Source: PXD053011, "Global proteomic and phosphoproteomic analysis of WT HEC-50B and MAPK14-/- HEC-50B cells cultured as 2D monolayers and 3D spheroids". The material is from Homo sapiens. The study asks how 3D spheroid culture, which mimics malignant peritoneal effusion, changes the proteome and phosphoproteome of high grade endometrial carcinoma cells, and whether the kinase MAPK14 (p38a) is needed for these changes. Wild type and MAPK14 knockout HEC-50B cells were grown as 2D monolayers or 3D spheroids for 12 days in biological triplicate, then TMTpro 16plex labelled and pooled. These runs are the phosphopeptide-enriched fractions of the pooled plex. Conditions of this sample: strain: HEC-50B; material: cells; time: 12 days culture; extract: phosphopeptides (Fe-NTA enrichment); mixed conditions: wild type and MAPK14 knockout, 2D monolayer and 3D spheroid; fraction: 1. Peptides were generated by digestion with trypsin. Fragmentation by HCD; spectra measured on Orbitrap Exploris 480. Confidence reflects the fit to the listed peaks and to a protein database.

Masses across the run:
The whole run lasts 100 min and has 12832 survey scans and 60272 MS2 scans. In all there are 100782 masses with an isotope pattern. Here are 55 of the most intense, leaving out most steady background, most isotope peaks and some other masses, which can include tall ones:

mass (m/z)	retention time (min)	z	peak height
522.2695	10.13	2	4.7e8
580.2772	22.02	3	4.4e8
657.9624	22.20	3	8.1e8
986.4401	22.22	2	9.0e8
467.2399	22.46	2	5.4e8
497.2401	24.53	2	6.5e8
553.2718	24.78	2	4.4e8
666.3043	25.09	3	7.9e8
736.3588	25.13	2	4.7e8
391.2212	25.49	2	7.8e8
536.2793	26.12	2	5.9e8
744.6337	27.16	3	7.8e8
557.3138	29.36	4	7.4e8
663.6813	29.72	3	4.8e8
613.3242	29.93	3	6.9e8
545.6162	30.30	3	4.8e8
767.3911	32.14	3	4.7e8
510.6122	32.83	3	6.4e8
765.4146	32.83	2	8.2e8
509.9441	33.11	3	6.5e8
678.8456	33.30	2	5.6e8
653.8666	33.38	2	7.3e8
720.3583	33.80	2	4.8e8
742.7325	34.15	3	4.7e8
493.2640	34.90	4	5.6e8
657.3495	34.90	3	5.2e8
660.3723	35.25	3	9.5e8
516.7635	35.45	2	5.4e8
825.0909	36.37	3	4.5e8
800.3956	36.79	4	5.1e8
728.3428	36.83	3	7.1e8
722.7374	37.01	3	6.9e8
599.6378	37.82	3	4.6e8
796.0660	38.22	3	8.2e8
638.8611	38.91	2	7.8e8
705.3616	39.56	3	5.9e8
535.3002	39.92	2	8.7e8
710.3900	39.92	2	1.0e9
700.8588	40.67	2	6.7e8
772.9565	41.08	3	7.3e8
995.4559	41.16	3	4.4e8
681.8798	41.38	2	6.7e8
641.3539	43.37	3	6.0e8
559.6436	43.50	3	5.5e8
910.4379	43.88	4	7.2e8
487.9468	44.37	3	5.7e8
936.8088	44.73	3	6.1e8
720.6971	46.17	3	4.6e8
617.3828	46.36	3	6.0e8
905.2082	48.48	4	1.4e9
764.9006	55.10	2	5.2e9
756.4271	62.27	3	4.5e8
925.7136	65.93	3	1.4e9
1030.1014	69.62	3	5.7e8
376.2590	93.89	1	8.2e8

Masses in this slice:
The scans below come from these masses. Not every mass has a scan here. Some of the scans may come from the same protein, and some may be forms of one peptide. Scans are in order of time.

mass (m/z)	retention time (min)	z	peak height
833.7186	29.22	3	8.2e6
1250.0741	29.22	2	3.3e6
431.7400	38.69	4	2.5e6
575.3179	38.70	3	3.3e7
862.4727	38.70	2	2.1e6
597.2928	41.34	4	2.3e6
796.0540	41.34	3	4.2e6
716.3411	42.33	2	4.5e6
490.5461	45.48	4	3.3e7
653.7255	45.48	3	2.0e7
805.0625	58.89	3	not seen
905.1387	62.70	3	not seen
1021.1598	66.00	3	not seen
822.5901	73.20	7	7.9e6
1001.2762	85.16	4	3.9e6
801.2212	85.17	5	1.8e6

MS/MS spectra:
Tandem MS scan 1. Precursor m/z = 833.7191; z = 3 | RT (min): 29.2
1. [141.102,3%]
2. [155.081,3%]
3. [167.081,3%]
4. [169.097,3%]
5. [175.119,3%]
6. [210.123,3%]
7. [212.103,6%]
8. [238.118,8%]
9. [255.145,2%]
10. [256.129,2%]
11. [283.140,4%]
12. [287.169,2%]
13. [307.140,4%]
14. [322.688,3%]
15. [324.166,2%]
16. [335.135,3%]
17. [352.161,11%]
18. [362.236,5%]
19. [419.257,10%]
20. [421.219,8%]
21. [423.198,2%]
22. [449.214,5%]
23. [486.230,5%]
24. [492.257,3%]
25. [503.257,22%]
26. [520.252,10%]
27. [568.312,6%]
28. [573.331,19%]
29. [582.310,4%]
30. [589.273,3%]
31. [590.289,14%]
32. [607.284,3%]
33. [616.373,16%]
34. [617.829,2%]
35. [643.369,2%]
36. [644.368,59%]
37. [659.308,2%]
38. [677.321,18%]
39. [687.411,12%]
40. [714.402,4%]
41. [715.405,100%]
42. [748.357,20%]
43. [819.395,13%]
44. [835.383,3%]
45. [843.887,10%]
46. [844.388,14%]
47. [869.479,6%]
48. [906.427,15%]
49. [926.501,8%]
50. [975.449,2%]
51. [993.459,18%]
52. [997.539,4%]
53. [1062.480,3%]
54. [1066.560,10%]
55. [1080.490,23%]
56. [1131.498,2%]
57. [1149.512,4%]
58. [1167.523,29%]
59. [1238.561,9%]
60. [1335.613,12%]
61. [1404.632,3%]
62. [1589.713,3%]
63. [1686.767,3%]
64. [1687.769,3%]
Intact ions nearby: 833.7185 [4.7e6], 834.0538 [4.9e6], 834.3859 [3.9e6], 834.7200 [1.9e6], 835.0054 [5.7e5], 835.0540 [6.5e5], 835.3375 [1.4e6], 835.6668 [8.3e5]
Peak assignments:
175.119  y1
503.257  y5
590.289  y6
677.321  y7
748.357  y8
819.395  y9
906.427  y10
993.459  y11
1080.490  y12
1167.523  y13
1238.561  y14
1335.613  y15
362.236  b1
419.257  b2
573.331  b4
644.368  b5
715.405  b6
869.479  b8
926.501  b9
997.539  b10
486.230  y5-NH3
659.308  y7-H2O
975.449  y11-H2O
1062.480  y12-H2O
1149.512  y13-H2O
1404.632  y16-H3PO4
1589.713  y19-H3PO4
1686.767  y20-H3PO4
843.887  y20-H3PO4++
1066.560  b11-H3PO4
616.373  a5
687.411  a6
141.102  internal AP-CO
155.081  internal GP
169.097  internal AP
212.103  internal GPG
238.118  internal PAS-H2O
256.129  internal PAS
283.140  internal GPGA
844.388  y20-H3PO4++ M+1
1687.769  y20-H3PO4 M+1
Interpretation: (tmtpro)-GGPGAAPGGAS(ph)PASSSSAASSPSSGR, 0.99

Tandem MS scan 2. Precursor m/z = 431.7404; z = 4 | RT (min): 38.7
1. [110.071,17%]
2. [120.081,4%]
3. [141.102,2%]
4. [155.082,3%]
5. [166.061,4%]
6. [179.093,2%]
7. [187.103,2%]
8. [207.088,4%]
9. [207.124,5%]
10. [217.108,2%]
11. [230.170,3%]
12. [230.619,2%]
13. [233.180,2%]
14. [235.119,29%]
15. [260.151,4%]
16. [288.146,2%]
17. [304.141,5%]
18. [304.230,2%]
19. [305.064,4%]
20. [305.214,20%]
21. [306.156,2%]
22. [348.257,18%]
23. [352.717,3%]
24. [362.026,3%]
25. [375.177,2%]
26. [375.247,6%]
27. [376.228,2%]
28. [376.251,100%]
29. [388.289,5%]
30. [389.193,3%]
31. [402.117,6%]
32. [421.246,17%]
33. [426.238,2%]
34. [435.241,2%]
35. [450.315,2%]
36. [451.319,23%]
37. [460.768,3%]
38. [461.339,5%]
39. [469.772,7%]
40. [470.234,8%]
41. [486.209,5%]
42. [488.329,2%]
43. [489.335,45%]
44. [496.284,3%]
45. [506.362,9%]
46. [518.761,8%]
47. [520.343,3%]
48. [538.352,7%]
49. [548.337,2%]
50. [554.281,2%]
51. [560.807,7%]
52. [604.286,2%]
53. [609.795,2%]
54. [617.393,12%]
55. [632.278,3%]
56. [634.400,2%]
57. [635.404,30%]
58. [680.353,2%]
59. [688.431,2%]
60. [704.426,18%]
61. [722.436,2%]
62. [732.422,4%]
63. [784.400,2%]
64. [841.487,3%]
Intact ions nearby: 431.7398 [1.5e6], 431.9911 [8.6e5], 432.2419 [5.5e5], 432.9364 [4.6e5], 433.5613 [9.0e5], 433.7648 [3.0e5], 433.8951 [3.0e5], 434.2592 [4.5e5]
Peak assignments:
451.319  y1
538.352  y2
635.404  y3
470.234  y5++
518.761  y6++
554.281  y7++
376.251  b1
489.335  b2
617.393  b3
688.431  b4
520.343  y2-H2O
704.426  y4-H3PO4
352.717  y4-H3PO4++
841.487  y5-H3PO4
421.246  y5-H3PO4++
469.772  y6-H3PO4++
609.795  y8-NH3++
496.284  b7-H3PO4++
348.257  a1
461.339  a2
207.124  internal PH-CO
235.119  internal PH
305.064  internal HS(ph)
306.156  internal APH
402.117  internal PHS(ph)
110.071  imm H
305.214  tag ion
Interpretation: (tmtpro)-ALQAPHS(ph)PSK(tmtpro), 0.99

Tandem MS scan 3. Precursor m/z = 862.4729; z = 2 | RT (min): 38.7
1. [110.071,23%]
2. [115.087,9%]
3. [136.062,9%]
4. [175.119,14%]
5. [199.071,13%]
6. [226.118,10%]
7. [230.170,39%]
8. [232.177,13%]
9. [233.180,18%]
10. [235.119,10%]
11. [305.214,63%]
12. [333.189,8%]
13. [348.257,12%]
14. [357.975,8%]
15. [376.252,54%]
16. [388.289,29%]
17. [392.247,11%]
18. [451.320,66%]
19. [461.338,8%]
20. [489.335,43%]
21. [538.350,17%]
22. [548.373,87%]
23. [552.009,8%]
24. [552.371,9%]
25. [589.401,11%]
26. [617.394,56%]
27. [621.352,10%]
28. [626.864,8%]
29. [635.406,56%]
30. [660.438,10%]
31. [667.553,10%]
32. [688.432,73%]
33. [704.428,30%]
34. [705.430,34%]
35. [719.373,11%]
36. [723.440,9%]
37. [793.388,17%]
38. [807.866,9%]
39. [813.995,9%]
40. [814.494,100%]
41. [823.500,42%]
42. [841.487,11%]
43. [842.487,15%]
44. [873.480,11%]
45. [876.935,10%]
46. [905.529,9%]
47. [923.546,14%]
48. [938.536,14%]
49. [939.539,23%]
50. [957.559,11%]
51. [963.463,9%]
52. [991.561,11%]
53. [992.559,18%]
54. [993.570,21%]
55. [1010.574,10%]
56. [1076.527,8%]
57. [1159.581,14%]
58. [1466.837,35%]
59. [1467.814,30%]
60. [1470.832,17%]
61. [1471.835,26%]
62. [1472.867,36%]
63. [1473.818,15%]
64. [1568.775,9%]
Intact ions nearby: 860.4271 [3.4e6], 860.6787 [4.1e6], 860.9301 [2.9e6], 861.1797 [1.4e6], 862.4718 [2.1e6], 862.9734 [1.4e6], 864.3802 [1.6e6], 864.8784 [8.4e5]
The same neutral mass as scan 2, at another charge and at about the same time. Recurring here: that scan's b1, b2, b3, b4, y1, y2 and y3.
Peak assignments:
451.320  y1
538.350  y2
635.406  y3
376.252  b1
489.335  b2
617.394  b3
688.432  b4
704.428  y4-H3PO4
841.487  y5-H3PO4
938.536  y6-H3PO4
991.561  b7-H3PO4
348.257  a1
461.338  a2
589.401  a3
660.438  a4
110.071  imm H
305.214  tag ion
Interpretation: (tmtpro)-ALQAPHS(ph)PSK(tmtpro), 0.99

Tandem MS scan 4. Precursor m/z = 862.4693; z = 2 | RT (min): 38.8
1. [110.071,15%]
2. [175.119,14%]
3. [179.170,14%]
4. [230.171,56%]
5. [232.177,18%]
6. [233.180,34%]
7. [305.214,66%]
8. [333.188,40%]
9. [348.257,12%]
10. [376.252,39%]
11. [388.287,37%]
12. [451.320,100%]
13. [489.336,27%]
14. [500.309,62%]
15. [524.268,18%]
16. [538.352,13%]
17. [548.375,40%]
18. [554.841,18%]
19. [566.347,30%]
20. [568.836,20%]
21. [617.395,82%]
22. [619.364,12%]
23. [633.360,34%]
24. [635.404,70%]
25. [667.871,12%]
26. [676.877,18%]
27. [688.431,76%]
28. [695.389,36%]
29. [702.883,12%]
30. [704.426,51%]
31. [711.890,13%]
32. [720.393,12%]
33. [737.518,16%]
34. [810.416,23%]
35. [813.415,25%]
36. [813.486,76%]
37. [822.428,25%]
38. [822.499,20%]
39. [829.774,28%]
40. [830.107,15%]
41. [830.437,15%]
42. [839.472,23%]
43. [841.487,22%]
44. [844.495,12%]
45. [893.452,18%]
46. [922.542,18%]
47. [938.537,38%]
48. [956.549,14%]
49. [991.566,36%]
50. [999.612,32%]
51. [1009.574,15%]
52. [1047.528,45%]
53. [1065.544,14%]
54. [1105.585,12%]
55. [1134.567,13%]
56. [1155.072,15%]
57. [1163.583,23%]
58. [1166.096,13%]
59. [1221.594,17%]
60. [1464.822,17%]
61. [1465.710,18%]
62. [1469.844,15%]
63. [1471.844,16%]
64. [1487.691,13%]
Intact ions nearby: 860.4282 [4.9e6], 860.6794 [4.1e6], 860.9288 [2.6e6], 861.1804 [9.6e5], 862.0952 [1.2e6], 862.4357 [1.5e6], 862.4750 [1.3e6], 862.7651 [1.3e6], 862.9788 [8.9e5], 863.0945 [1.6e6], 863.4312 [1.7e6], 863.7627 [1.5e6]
Same precursor as scan 3 and at about the same time. Recurring here: that scan's b1, b2, b3, b4, y1, y2 and y3.
Peak assignments:
451.320  y1
538.352  y2
635.404  y3
376.252  b1
489.336  b2
617.395  b3
688.431  b4
922.542  b6
704.426  y4-H3PO4
841.487  y5-H3PO4
938.537  y6-H3PO4
1009.574  y7-H3PO4
991.566  b7-H3PO4
348.257  a1
813.486  parent-H3PO4++
110.071  imm H
305.214  tag ion
Interpretation: (tmtpro)-ALQAPHS(ph)PSK(tmtpro), 0.99

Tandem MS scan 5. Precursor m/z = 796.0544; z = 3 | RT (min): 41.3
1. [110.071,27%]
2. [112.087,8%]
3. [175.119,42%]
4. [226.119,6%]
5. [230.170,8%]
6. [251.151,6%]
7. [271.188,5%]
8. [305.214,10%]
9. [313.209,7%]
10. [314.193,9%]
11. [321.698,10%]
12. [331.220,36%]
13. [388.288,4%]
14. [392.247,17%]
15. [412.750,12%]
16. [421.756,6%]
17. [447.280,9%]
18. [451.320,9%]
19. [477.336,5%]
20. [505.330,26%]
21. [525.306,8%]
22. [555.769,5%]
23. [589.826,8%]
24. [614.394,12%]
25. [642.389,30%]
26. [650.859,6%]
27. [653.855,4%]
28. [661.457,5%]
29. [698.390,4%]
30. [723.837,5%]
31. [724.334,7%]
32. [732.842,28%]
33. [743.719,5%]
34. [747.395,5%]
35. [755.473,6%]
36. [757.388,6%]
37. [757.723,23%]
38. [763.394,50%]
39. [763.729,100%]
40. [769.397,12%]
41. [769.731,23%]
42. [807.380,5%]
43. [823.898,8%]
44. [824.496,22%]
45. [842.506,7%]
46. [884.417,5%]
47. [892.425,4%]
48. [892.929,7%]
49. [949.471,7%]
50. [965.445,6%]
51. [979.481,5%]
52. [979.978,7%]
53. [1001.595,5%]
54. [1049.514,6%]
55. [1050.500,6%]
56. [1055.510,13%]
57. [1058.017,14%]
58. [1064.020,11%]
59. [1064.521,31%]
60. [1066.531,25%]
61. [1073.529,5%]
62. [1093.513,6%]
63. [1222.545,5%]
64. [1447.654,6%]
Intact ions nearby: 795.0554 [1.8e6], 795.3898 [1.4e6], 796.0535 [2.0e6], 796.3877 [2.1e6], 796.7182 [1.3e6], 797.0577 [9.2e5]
Peak assignments:
175.119  y1
331.220  y2
555.769  y9++
732.842  y12++
392.247  b1
505.330  b2
642.389  b3
321.698  b3++
755.473  b4
313.209  y2-H2O
314.193  y2-NH3
807.380  y6-NH3
965.445  y8-NH3
1222.545  y10-NH3
1447.654  y12-NH3
723.837  y12-H2O++
724.334  y12-NH3++
823.898  y14-H3PO4++
892.425  y15-H3PO4++
824.496  b5-H3PO4
412.750  b5-H3PO4++
525.306  b7-H3PO4++
589.826  b8-H3PO4++
653.855  b9-H3PO4++
979.481  b15-H3PO4++
477.336  a2
614.394  a3
763.394  parent-H3PO4+++
226.119  internal PQ
251.151  internal LH
110.071  imm H
112.087  imm R-NH3
305.214  tag ion
763.729  parent-H3PO4+++ M+1
892.929  y15-H3PO4++ M+1
979.978  b15-H3PO4++ M+1
Interpretation: (tmtpro)-SLHLS(ph)PQEQSASYQDRR, 0.99

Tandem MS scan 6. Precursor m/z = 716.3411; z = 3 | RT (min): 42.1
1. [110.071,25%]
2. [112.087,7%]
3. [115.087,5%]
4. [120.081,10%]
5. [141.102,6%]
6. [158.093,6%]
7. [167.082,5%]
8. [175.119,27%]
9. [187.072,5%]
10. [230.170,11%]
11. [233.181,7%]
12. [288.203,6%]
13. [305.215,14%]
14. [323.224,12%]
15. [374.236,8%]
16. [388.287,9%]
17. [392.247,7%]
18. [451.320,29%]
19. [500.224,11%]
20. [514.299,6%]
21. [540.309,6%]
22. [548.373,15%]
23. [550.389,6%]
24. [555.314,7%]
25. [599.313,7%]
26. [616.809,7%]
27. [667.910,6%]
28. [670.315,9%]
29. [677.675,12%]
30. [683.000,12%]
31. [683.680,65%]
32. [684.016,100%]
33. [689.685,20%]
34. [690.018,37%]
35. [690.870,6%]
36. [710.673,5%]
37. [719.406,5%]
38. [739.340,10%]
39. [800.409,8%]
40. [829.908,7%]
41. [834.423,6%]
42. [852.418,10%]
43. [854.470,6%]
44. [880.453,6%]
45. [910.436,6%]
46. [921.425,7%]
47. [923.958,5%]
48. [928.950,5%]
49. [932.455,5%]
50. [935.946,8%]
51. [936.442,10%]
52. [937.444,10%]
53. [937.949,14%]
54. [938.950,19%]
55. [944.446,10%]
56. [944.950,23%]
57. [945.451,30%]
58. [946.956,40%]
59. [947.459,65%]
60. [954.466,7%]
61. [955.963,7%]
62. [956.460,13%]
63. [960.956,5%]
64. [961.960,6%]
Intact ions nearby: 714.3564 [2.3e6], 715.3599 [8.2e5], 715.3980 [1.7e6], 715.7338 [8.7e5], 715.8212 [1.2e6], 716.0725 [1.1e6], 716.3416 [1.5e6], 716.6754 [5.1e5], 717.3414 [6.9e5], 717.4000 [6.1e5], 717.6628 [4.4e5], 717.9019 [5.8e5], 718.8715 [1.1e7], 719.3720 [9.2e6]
Peak assignments:
175.119  y1
670.315  y6
392.247  b1
555.314  b2
800.409  b5
599.313  b9++
158.093  y1-NH3
852.418  y8-H3PO4
683.680  parent-H3PO4+++
112.087  imm R-NH3
120.081  imm F
305.215  tag ion
684.016  parent-H3PO4+++ M+1
Interpretation: (tmtpro)-SYTSGPGSRIS(ph)SSSFSR, 0.60 or (tmtpro)-SYTSGPGSRISSSSFS(ph)R, 0.05 or (tmtpro)-SYTSGPGSRISSS(ph)SFSR, 0.05 or (tmtpro)-SYTSGPGSRISSSS(ph)FSR, 0.05
Localization is not certain.

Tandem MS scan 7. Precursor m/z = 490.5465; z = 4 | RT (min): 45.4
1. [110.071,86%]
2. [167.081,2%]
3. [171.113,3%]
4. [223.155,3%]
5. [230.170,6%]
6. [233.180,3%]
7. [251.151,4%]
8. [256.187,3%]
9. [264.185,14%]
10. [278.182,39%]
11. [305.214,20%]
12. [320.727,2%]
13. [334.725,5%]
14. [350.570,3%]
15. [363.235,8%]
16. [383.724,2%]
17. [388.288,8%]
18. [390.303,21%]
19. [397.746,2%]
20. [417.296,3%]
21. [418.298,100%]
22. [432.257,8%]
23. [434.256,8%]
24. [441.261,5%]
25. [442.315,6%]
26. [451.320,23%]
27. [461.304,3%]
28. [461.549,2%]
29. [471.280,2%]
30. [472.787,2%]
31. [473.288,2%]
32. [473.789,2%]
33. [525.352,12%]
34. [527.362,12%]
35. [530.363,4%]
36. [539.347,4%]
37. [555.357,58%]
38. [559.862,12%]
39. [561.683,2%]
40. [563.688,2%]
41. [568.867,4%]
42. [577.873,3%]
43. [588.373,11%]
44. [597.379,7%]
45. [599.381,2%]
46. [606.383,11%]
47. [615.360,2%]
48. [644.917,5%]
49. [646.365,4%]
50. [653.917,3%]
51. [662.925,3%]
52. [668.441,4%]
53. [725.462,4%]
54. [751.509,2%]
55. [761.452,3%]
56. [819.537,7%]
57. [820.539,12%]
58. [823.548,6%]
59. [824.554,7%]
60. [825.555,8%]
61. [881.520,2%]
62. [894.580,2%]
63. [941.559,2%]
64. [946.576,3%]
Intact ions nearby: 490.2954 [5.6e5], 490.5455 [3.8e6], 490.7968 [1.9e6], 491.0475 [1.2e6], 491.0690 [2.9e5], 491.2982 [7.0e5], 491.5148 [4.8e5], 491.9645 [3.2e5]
Peak assignments:
451.320  y1
442.315  y2++
646.365  y6++
418.298  b1
555.357  b2
278.182  b2++
668.441  b3
334.725  b3++
725.462  b4
363.235  b4++
525.352  y4-H3PO4++
568.867  y5-H3PO4++
597.379  y6-H3PO4++
653.917  y7-H3PO4++
397.746  b5-H2O++
881.520  b6-H3PO4
441.261  b6-H3PO4++
390.303  a1
527.362  a2
171.113  internal LG
223.155  internal HL-CO
251.151  internal HL
530.363  internal PK(tmtpro)
110.071  imm H
305.214  tag ion
Interpretation: (tmtpro)-IHLGSS(ph)PK(tmtpro)K(tmtpro), 0.85 or (tmtpro)-IHLGS(ph)SPK(tmtpro)K(tmtpro), 0.15
Localization is not certain.

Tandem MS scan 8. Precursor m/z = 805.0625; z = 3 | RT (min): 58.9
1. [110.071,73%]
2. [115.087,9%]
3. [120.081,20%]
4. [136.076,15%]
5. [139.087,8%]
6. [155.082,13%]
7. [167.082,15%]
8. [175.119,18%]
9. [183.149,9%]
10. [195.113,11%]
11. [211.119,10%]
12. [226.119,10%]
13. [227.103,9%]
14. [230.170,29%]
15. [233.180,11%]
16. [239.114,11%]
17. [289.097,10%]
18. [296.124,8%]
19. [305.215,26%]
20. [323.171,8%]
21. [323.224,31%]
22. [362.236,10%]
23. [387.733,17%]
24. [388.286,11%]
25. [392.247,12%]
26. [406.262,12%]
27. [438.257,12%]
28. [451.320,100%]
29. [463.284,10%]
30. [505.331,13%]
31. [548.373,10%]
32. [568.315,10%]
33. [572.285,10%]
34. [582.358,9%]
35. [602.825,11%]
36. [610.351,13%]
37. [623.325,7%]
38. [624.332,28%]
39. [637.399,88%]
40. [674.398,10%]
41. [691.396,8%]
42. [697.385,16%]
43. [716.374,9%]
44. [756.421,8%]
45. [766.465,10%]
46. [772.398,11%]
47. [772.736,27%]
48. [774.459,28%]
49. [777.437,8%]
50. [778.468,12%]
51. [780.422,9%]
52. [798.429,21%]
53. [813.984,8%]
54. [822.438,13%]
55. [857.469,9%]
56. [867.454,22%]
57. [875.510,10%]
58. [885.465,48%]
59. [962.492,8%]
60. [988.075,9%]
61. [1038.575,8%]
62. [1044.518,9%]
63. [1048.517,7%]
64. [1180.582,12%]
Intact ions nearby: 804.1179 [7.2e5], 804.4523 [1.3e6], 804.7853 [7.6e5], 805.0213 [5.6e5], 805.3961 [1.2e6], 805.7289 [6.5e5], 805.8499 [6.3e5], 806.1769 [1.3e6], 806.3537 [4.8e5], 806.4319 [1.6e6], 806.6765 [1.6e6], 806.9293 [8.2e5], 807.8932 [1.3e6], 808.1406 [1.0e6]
Peak assignments:
451.320  y1
637.399  y2
774.459  y3
387.733  y3++
875.510  y4
438.257  y4++
1038.575  y5
568.315  y6++
406.262  b1
463.284  b2
610.351  b3
697.385  b4
798.429  b5
885.465  b6
602.825  y7-H3PO4++
780.422  b5-H2O
867.454  b6-H2O
1180.582  b9-H3PO4
582.358  a3
857.469  a6
772.398  parent-H3PO4+++
211.119  internal TH-CO
227.103  internal PE
239.114  internal TH
110.071  imm H
120.081  imm F
136.076  imm Y
305.215  tag ion
772.736  parent-H3PO4+++ M+1
Interpretation: (tmtpro)-TGFSTSPES(ph)PYTHWK(tmtpro), 0.99

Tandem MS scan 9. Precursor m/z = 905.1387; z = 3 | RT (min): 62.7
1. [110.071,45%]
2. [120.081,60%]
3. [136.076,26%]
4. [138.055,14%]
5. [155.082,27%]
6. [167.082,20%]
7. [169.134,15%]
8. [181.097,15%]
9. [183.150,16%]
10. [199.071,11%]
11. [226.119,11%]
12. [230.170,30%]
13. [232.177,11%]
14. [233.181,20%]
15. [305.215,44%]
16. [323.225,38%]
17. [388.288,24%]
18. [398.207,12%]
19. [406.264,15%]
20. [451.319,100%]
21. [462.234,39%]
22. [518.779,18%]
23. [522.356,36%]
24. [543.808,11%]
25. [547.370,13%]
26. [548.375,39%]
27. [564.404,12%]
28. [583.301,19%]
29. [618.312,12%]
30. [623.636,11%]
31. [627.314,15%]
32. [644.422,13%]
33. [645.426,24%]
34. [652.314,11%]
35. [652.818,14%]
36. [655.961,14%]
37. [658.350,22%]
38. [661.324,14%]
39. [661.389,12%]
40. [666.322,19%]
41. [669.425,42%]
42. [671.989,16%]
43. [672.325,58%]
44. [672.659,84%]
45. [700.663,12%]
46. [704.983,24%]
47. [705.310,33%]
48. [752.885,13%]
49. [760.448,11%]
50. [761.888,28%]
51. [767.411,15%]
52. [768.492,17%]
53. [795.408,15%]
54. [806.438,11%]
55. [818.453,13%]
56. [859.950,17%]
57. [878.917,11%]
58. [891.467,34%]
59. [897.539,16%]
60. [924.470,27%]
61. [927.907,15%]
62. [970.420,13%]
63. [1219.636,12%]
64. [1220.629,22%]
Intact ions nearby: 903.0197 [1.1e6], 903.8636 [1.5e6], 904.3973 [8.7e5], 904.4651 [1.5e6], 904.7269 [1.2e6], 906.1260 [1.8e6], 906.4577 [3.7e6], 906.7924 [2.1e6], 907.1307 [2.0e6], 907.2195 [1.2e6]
Peak assignments:
451.319  y1
522.356  y2
669.425  y3
768.492  y4
897.539  y5
406.264  b1
658.350  b3
795.408  b4
398.207  b4++
462.234  b5++
518.779  b6++
583.301  b7++
661.324  b9-H3PO4++
767.411  a4
110.071  imm H
120.081  imm F
305.215  tag ion
Interpretation: (tmtpro)-THDHQLESS(ph)LSPVEVFAK(tmtpro) with an M+1 precursor, 0.55 or (tmtpro)-THDHQLES(ph)SLSPVEVFAK(tmtpro) with an M+1 precursor, 0.35 or (tmtpro)-THDHQLESSLS(ph)PVEVFAK(tmtpro) with an M+1 precursor, 0.10
Localization is not certain.

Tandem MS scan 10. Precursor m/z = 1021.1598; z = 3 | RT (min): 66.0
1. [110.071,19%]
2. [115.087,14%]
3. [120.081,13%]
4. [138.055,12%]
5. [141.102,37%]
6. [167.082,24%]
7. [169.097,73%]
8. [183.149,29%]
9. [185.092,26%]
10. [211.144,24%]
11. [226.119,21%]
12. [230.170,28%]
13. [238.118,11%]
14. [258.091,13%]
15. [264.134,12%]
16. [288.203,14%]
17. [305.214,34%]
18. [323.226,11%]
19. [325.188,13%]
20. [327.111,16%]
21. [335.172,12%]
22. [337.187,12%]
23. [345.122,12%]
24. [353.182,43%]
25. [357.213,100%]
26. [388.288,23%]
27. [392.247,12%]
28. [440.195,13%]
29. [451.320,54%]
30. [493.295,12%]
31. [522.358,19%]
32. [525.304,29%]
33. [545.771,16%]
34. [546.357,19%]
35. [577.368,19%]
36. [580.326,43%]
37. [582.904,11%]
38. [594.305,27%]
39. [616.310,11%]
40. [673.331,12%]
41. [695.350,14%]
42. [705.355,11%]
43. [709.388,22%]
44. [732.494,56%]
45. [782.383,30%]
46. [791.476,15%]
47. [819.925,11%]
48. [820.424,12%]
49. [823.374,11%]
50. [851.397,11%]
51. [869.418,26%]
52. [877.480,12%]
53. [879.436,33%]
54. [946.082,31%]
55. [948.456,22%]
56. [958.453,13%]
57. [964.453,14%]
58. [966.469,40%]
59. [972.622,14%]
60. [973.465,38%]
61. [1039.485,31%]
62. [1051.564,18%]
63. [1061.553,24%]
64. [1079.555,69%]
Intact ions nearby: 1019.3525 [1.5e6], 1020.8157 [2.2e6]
Peak assignments:
357.213  y4
525.304  y6
709.388  y8
877.480  y10
392.247  b1
493.295  b2
580.326  b3
879.436  b6
966.469  b7
1079.555  b8
948.456  b7-H2O
1061.553  b8-H2O
1051.564  a8
226.119  internal PAG
327.111  internal PC(cam)S-H2O
337.187  internal PAPA
345.122  internal PC(cam)S
353.182  internal SPAP
305.214  tag ion
Interpretation: (tmtpro)-STSPSDSLPC(cam)SLAGSPAPS(ph)PAPSPAPAGL with an M+1 precursor, 0.75 or (tmtpro)-STSPSDSLPC(cam)SLAGS(ph)PAPSPAPSPAPAGL with an M+1 precursor, 0.10
Localization is not certain.

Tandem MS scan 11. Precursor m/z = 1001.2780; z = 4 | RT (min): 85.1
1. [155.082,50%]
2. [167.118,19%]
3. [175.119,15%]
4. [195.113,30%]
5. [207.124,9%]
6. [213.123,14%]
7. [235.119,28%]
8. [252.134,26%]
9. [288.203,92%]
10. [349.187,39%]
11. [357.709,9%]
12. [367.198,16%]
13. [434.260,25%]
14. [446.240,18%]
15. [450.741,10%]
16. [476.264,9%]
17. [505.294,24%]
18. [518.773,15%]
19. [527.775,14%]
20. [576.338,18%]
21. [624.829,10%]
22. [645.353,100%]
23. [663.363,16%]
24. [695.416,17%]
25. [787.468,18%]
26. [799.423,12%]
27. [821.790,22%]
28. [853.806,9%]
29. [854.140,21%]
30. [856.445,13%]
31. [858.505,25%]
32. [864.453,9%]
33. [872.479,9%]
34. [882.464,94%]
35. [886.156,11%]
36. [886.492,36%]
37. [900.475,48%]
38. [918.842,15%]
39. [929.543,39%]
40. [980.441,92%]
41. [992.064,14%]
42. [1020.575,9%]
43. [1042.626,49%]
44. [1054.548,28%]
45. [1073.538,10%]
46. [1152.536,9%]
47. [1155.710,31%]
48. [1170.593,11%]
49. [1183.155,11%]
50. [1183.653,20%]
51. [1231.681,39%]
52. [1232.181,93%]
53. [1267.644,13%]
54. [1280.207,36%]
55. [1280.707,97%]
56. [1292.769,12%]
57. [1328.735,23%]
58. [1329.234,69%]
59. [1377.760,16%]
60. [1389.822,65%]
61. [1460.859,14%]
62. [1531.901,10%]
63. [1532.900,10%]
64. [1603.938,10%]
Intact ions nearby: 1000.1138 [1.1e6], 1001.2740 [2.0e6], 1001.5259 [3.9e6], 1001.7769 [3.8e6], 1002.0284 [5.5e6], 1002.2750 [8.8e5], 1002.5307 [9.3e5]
Peak assignments:
175.119  y1
288.203  y2
787.468  y7
858.505  y8
929.543  y9
1042.626  y10
1155.710  y11
1292.769  y12
1389.822  y13
695.416  y13++
1460.859  y14
1531.901  y15
1183.155  y26++
1231.681  y27++
1280.207  y28++
853.806  y28+++
1328.735  y29++
886.156  y29+++
434.260  b1
505.294  b2
576.338  b3
1152.536  b9
645.353  b4-H3PO4
799.423  b6-H3PO4
900.475  b7-H3PO4
980.441  b7-H2O
1054.548  b9-H3PO4
155.082  internal PG
167.118  internal PP-CO
195.113  internal PP
207.124  internal PH-CO
235.119  internal PH
252.134  internal PGP
349.187  internal PGPP
446.240  internal PGPPP
854.140  y28+++ M+1
1183.653  y26++ M+1
1232.181  y27++ M+1
1280.707  y28++ M+1
1329.234  y29++ M+1
1532.900  y15 M+1
Interpretation: (tmtpro)-EAAS(ph)PGTPGPPPPPPAASGPGPGAAAAPHLLAASILADLR, 0.90 or (tmtpro)-EAASPGT(ph)PGPPPPPPAASGPGPGAAAAPHLLAASILADLR, 0.05
Localization is not certain.

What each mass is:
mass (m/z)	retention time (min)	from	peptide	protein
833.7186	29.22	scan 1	(tmtpro)-GGPGAAPGGAS(ph)PASSSSAASSPSSGR	KLF16
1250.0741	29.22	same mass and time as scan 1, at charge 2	(tmtpro)-GGPGAAPGGAS(ph)PASSSSAASSPSSGR	KLF16
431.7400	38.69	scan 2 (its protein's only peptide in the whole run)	(tmtpro)-ALQAPHS(ph)PSK(tmtpro)	PBXIP1 (rests on one peptide)
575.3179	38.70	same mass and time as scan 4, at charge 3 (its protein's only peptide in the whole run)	(tmtpro)-ALQAPHS(ph)PSK(tmtpro)	PBXIP1 (rests on one peptide)
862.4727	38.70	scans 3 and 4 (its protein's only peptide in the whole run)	(tmtpro)-ALQAPHS(ph)PSK(tmtpro)	PBXIP1 (rests on one peptide)
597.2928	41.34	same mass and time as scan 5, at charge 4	(tmtpro)-SLHLS(ph)PQEQSASYQDRR	DSN1
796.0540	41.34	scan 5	(tmtpro)-SLHLS(ph)PQEQSASYQDRR	DSN1
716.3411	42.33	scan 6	(tmtpro)-SYTSGPGSRIS(ph)SSSFSR (site uncertain)	KRT8 (or a close relative)
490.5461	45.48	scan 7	(tmtpro)-IHLGSS(ph)PK(tmtpro)K(tmtpro) (site uncertain)	DSN1
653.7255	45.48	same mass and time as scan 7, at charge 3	(tmtpro)-IHLGSS(ph)PK(tmtpro)K(tmtpro) (site uncertain)	DSN1
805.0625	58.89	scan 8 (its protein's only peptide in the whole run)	(tmtpro)-TGFSTSPES(ph)PYTHWK(tmtpro)	PRMT1 (or a close relative) (rests on one peptide)
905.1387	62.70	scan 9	(tmtpro)-THDHQLESS(ph)LSPVEVFAK(tmtpro) with an M+1 precursor (site uncertain)	DSN1
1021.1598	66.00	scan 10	(tmtpro)-STSPSDSLPC(cam)SLAGSPAPS(ph)PAPSPAPAGL with an M+1 precursor (site uncertain)	KLF16
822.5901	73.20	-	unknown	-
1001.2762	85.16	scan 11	(tmtpro)-EAAS(ph)PGTPGPPPPPPAASGPGPGAAAAPHLLAASILADLR (site uncertain)	KLF16
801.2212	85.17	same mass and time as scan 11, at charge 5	(tmtpro)-EAAS(ph)PGTPGPPPPPPAASGPGPGAAAAPHLLAASILADLR (site uncertain)	KLF16

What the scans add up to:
- Scans 1, 10 and 11: 3 peptides of Krueppel-like factor 16 (KLF16, Q9BXK1). These scans cover residues 49-114 and 224-252 of its 252 residues.
- Scans 5, 7 and 9: 3 peptides of Kinetochore-associated protein DSN1 homolog (DSN1, Q9H410). These scans cover residues 20-37, 53-61 and 77-93 of its 356 residues.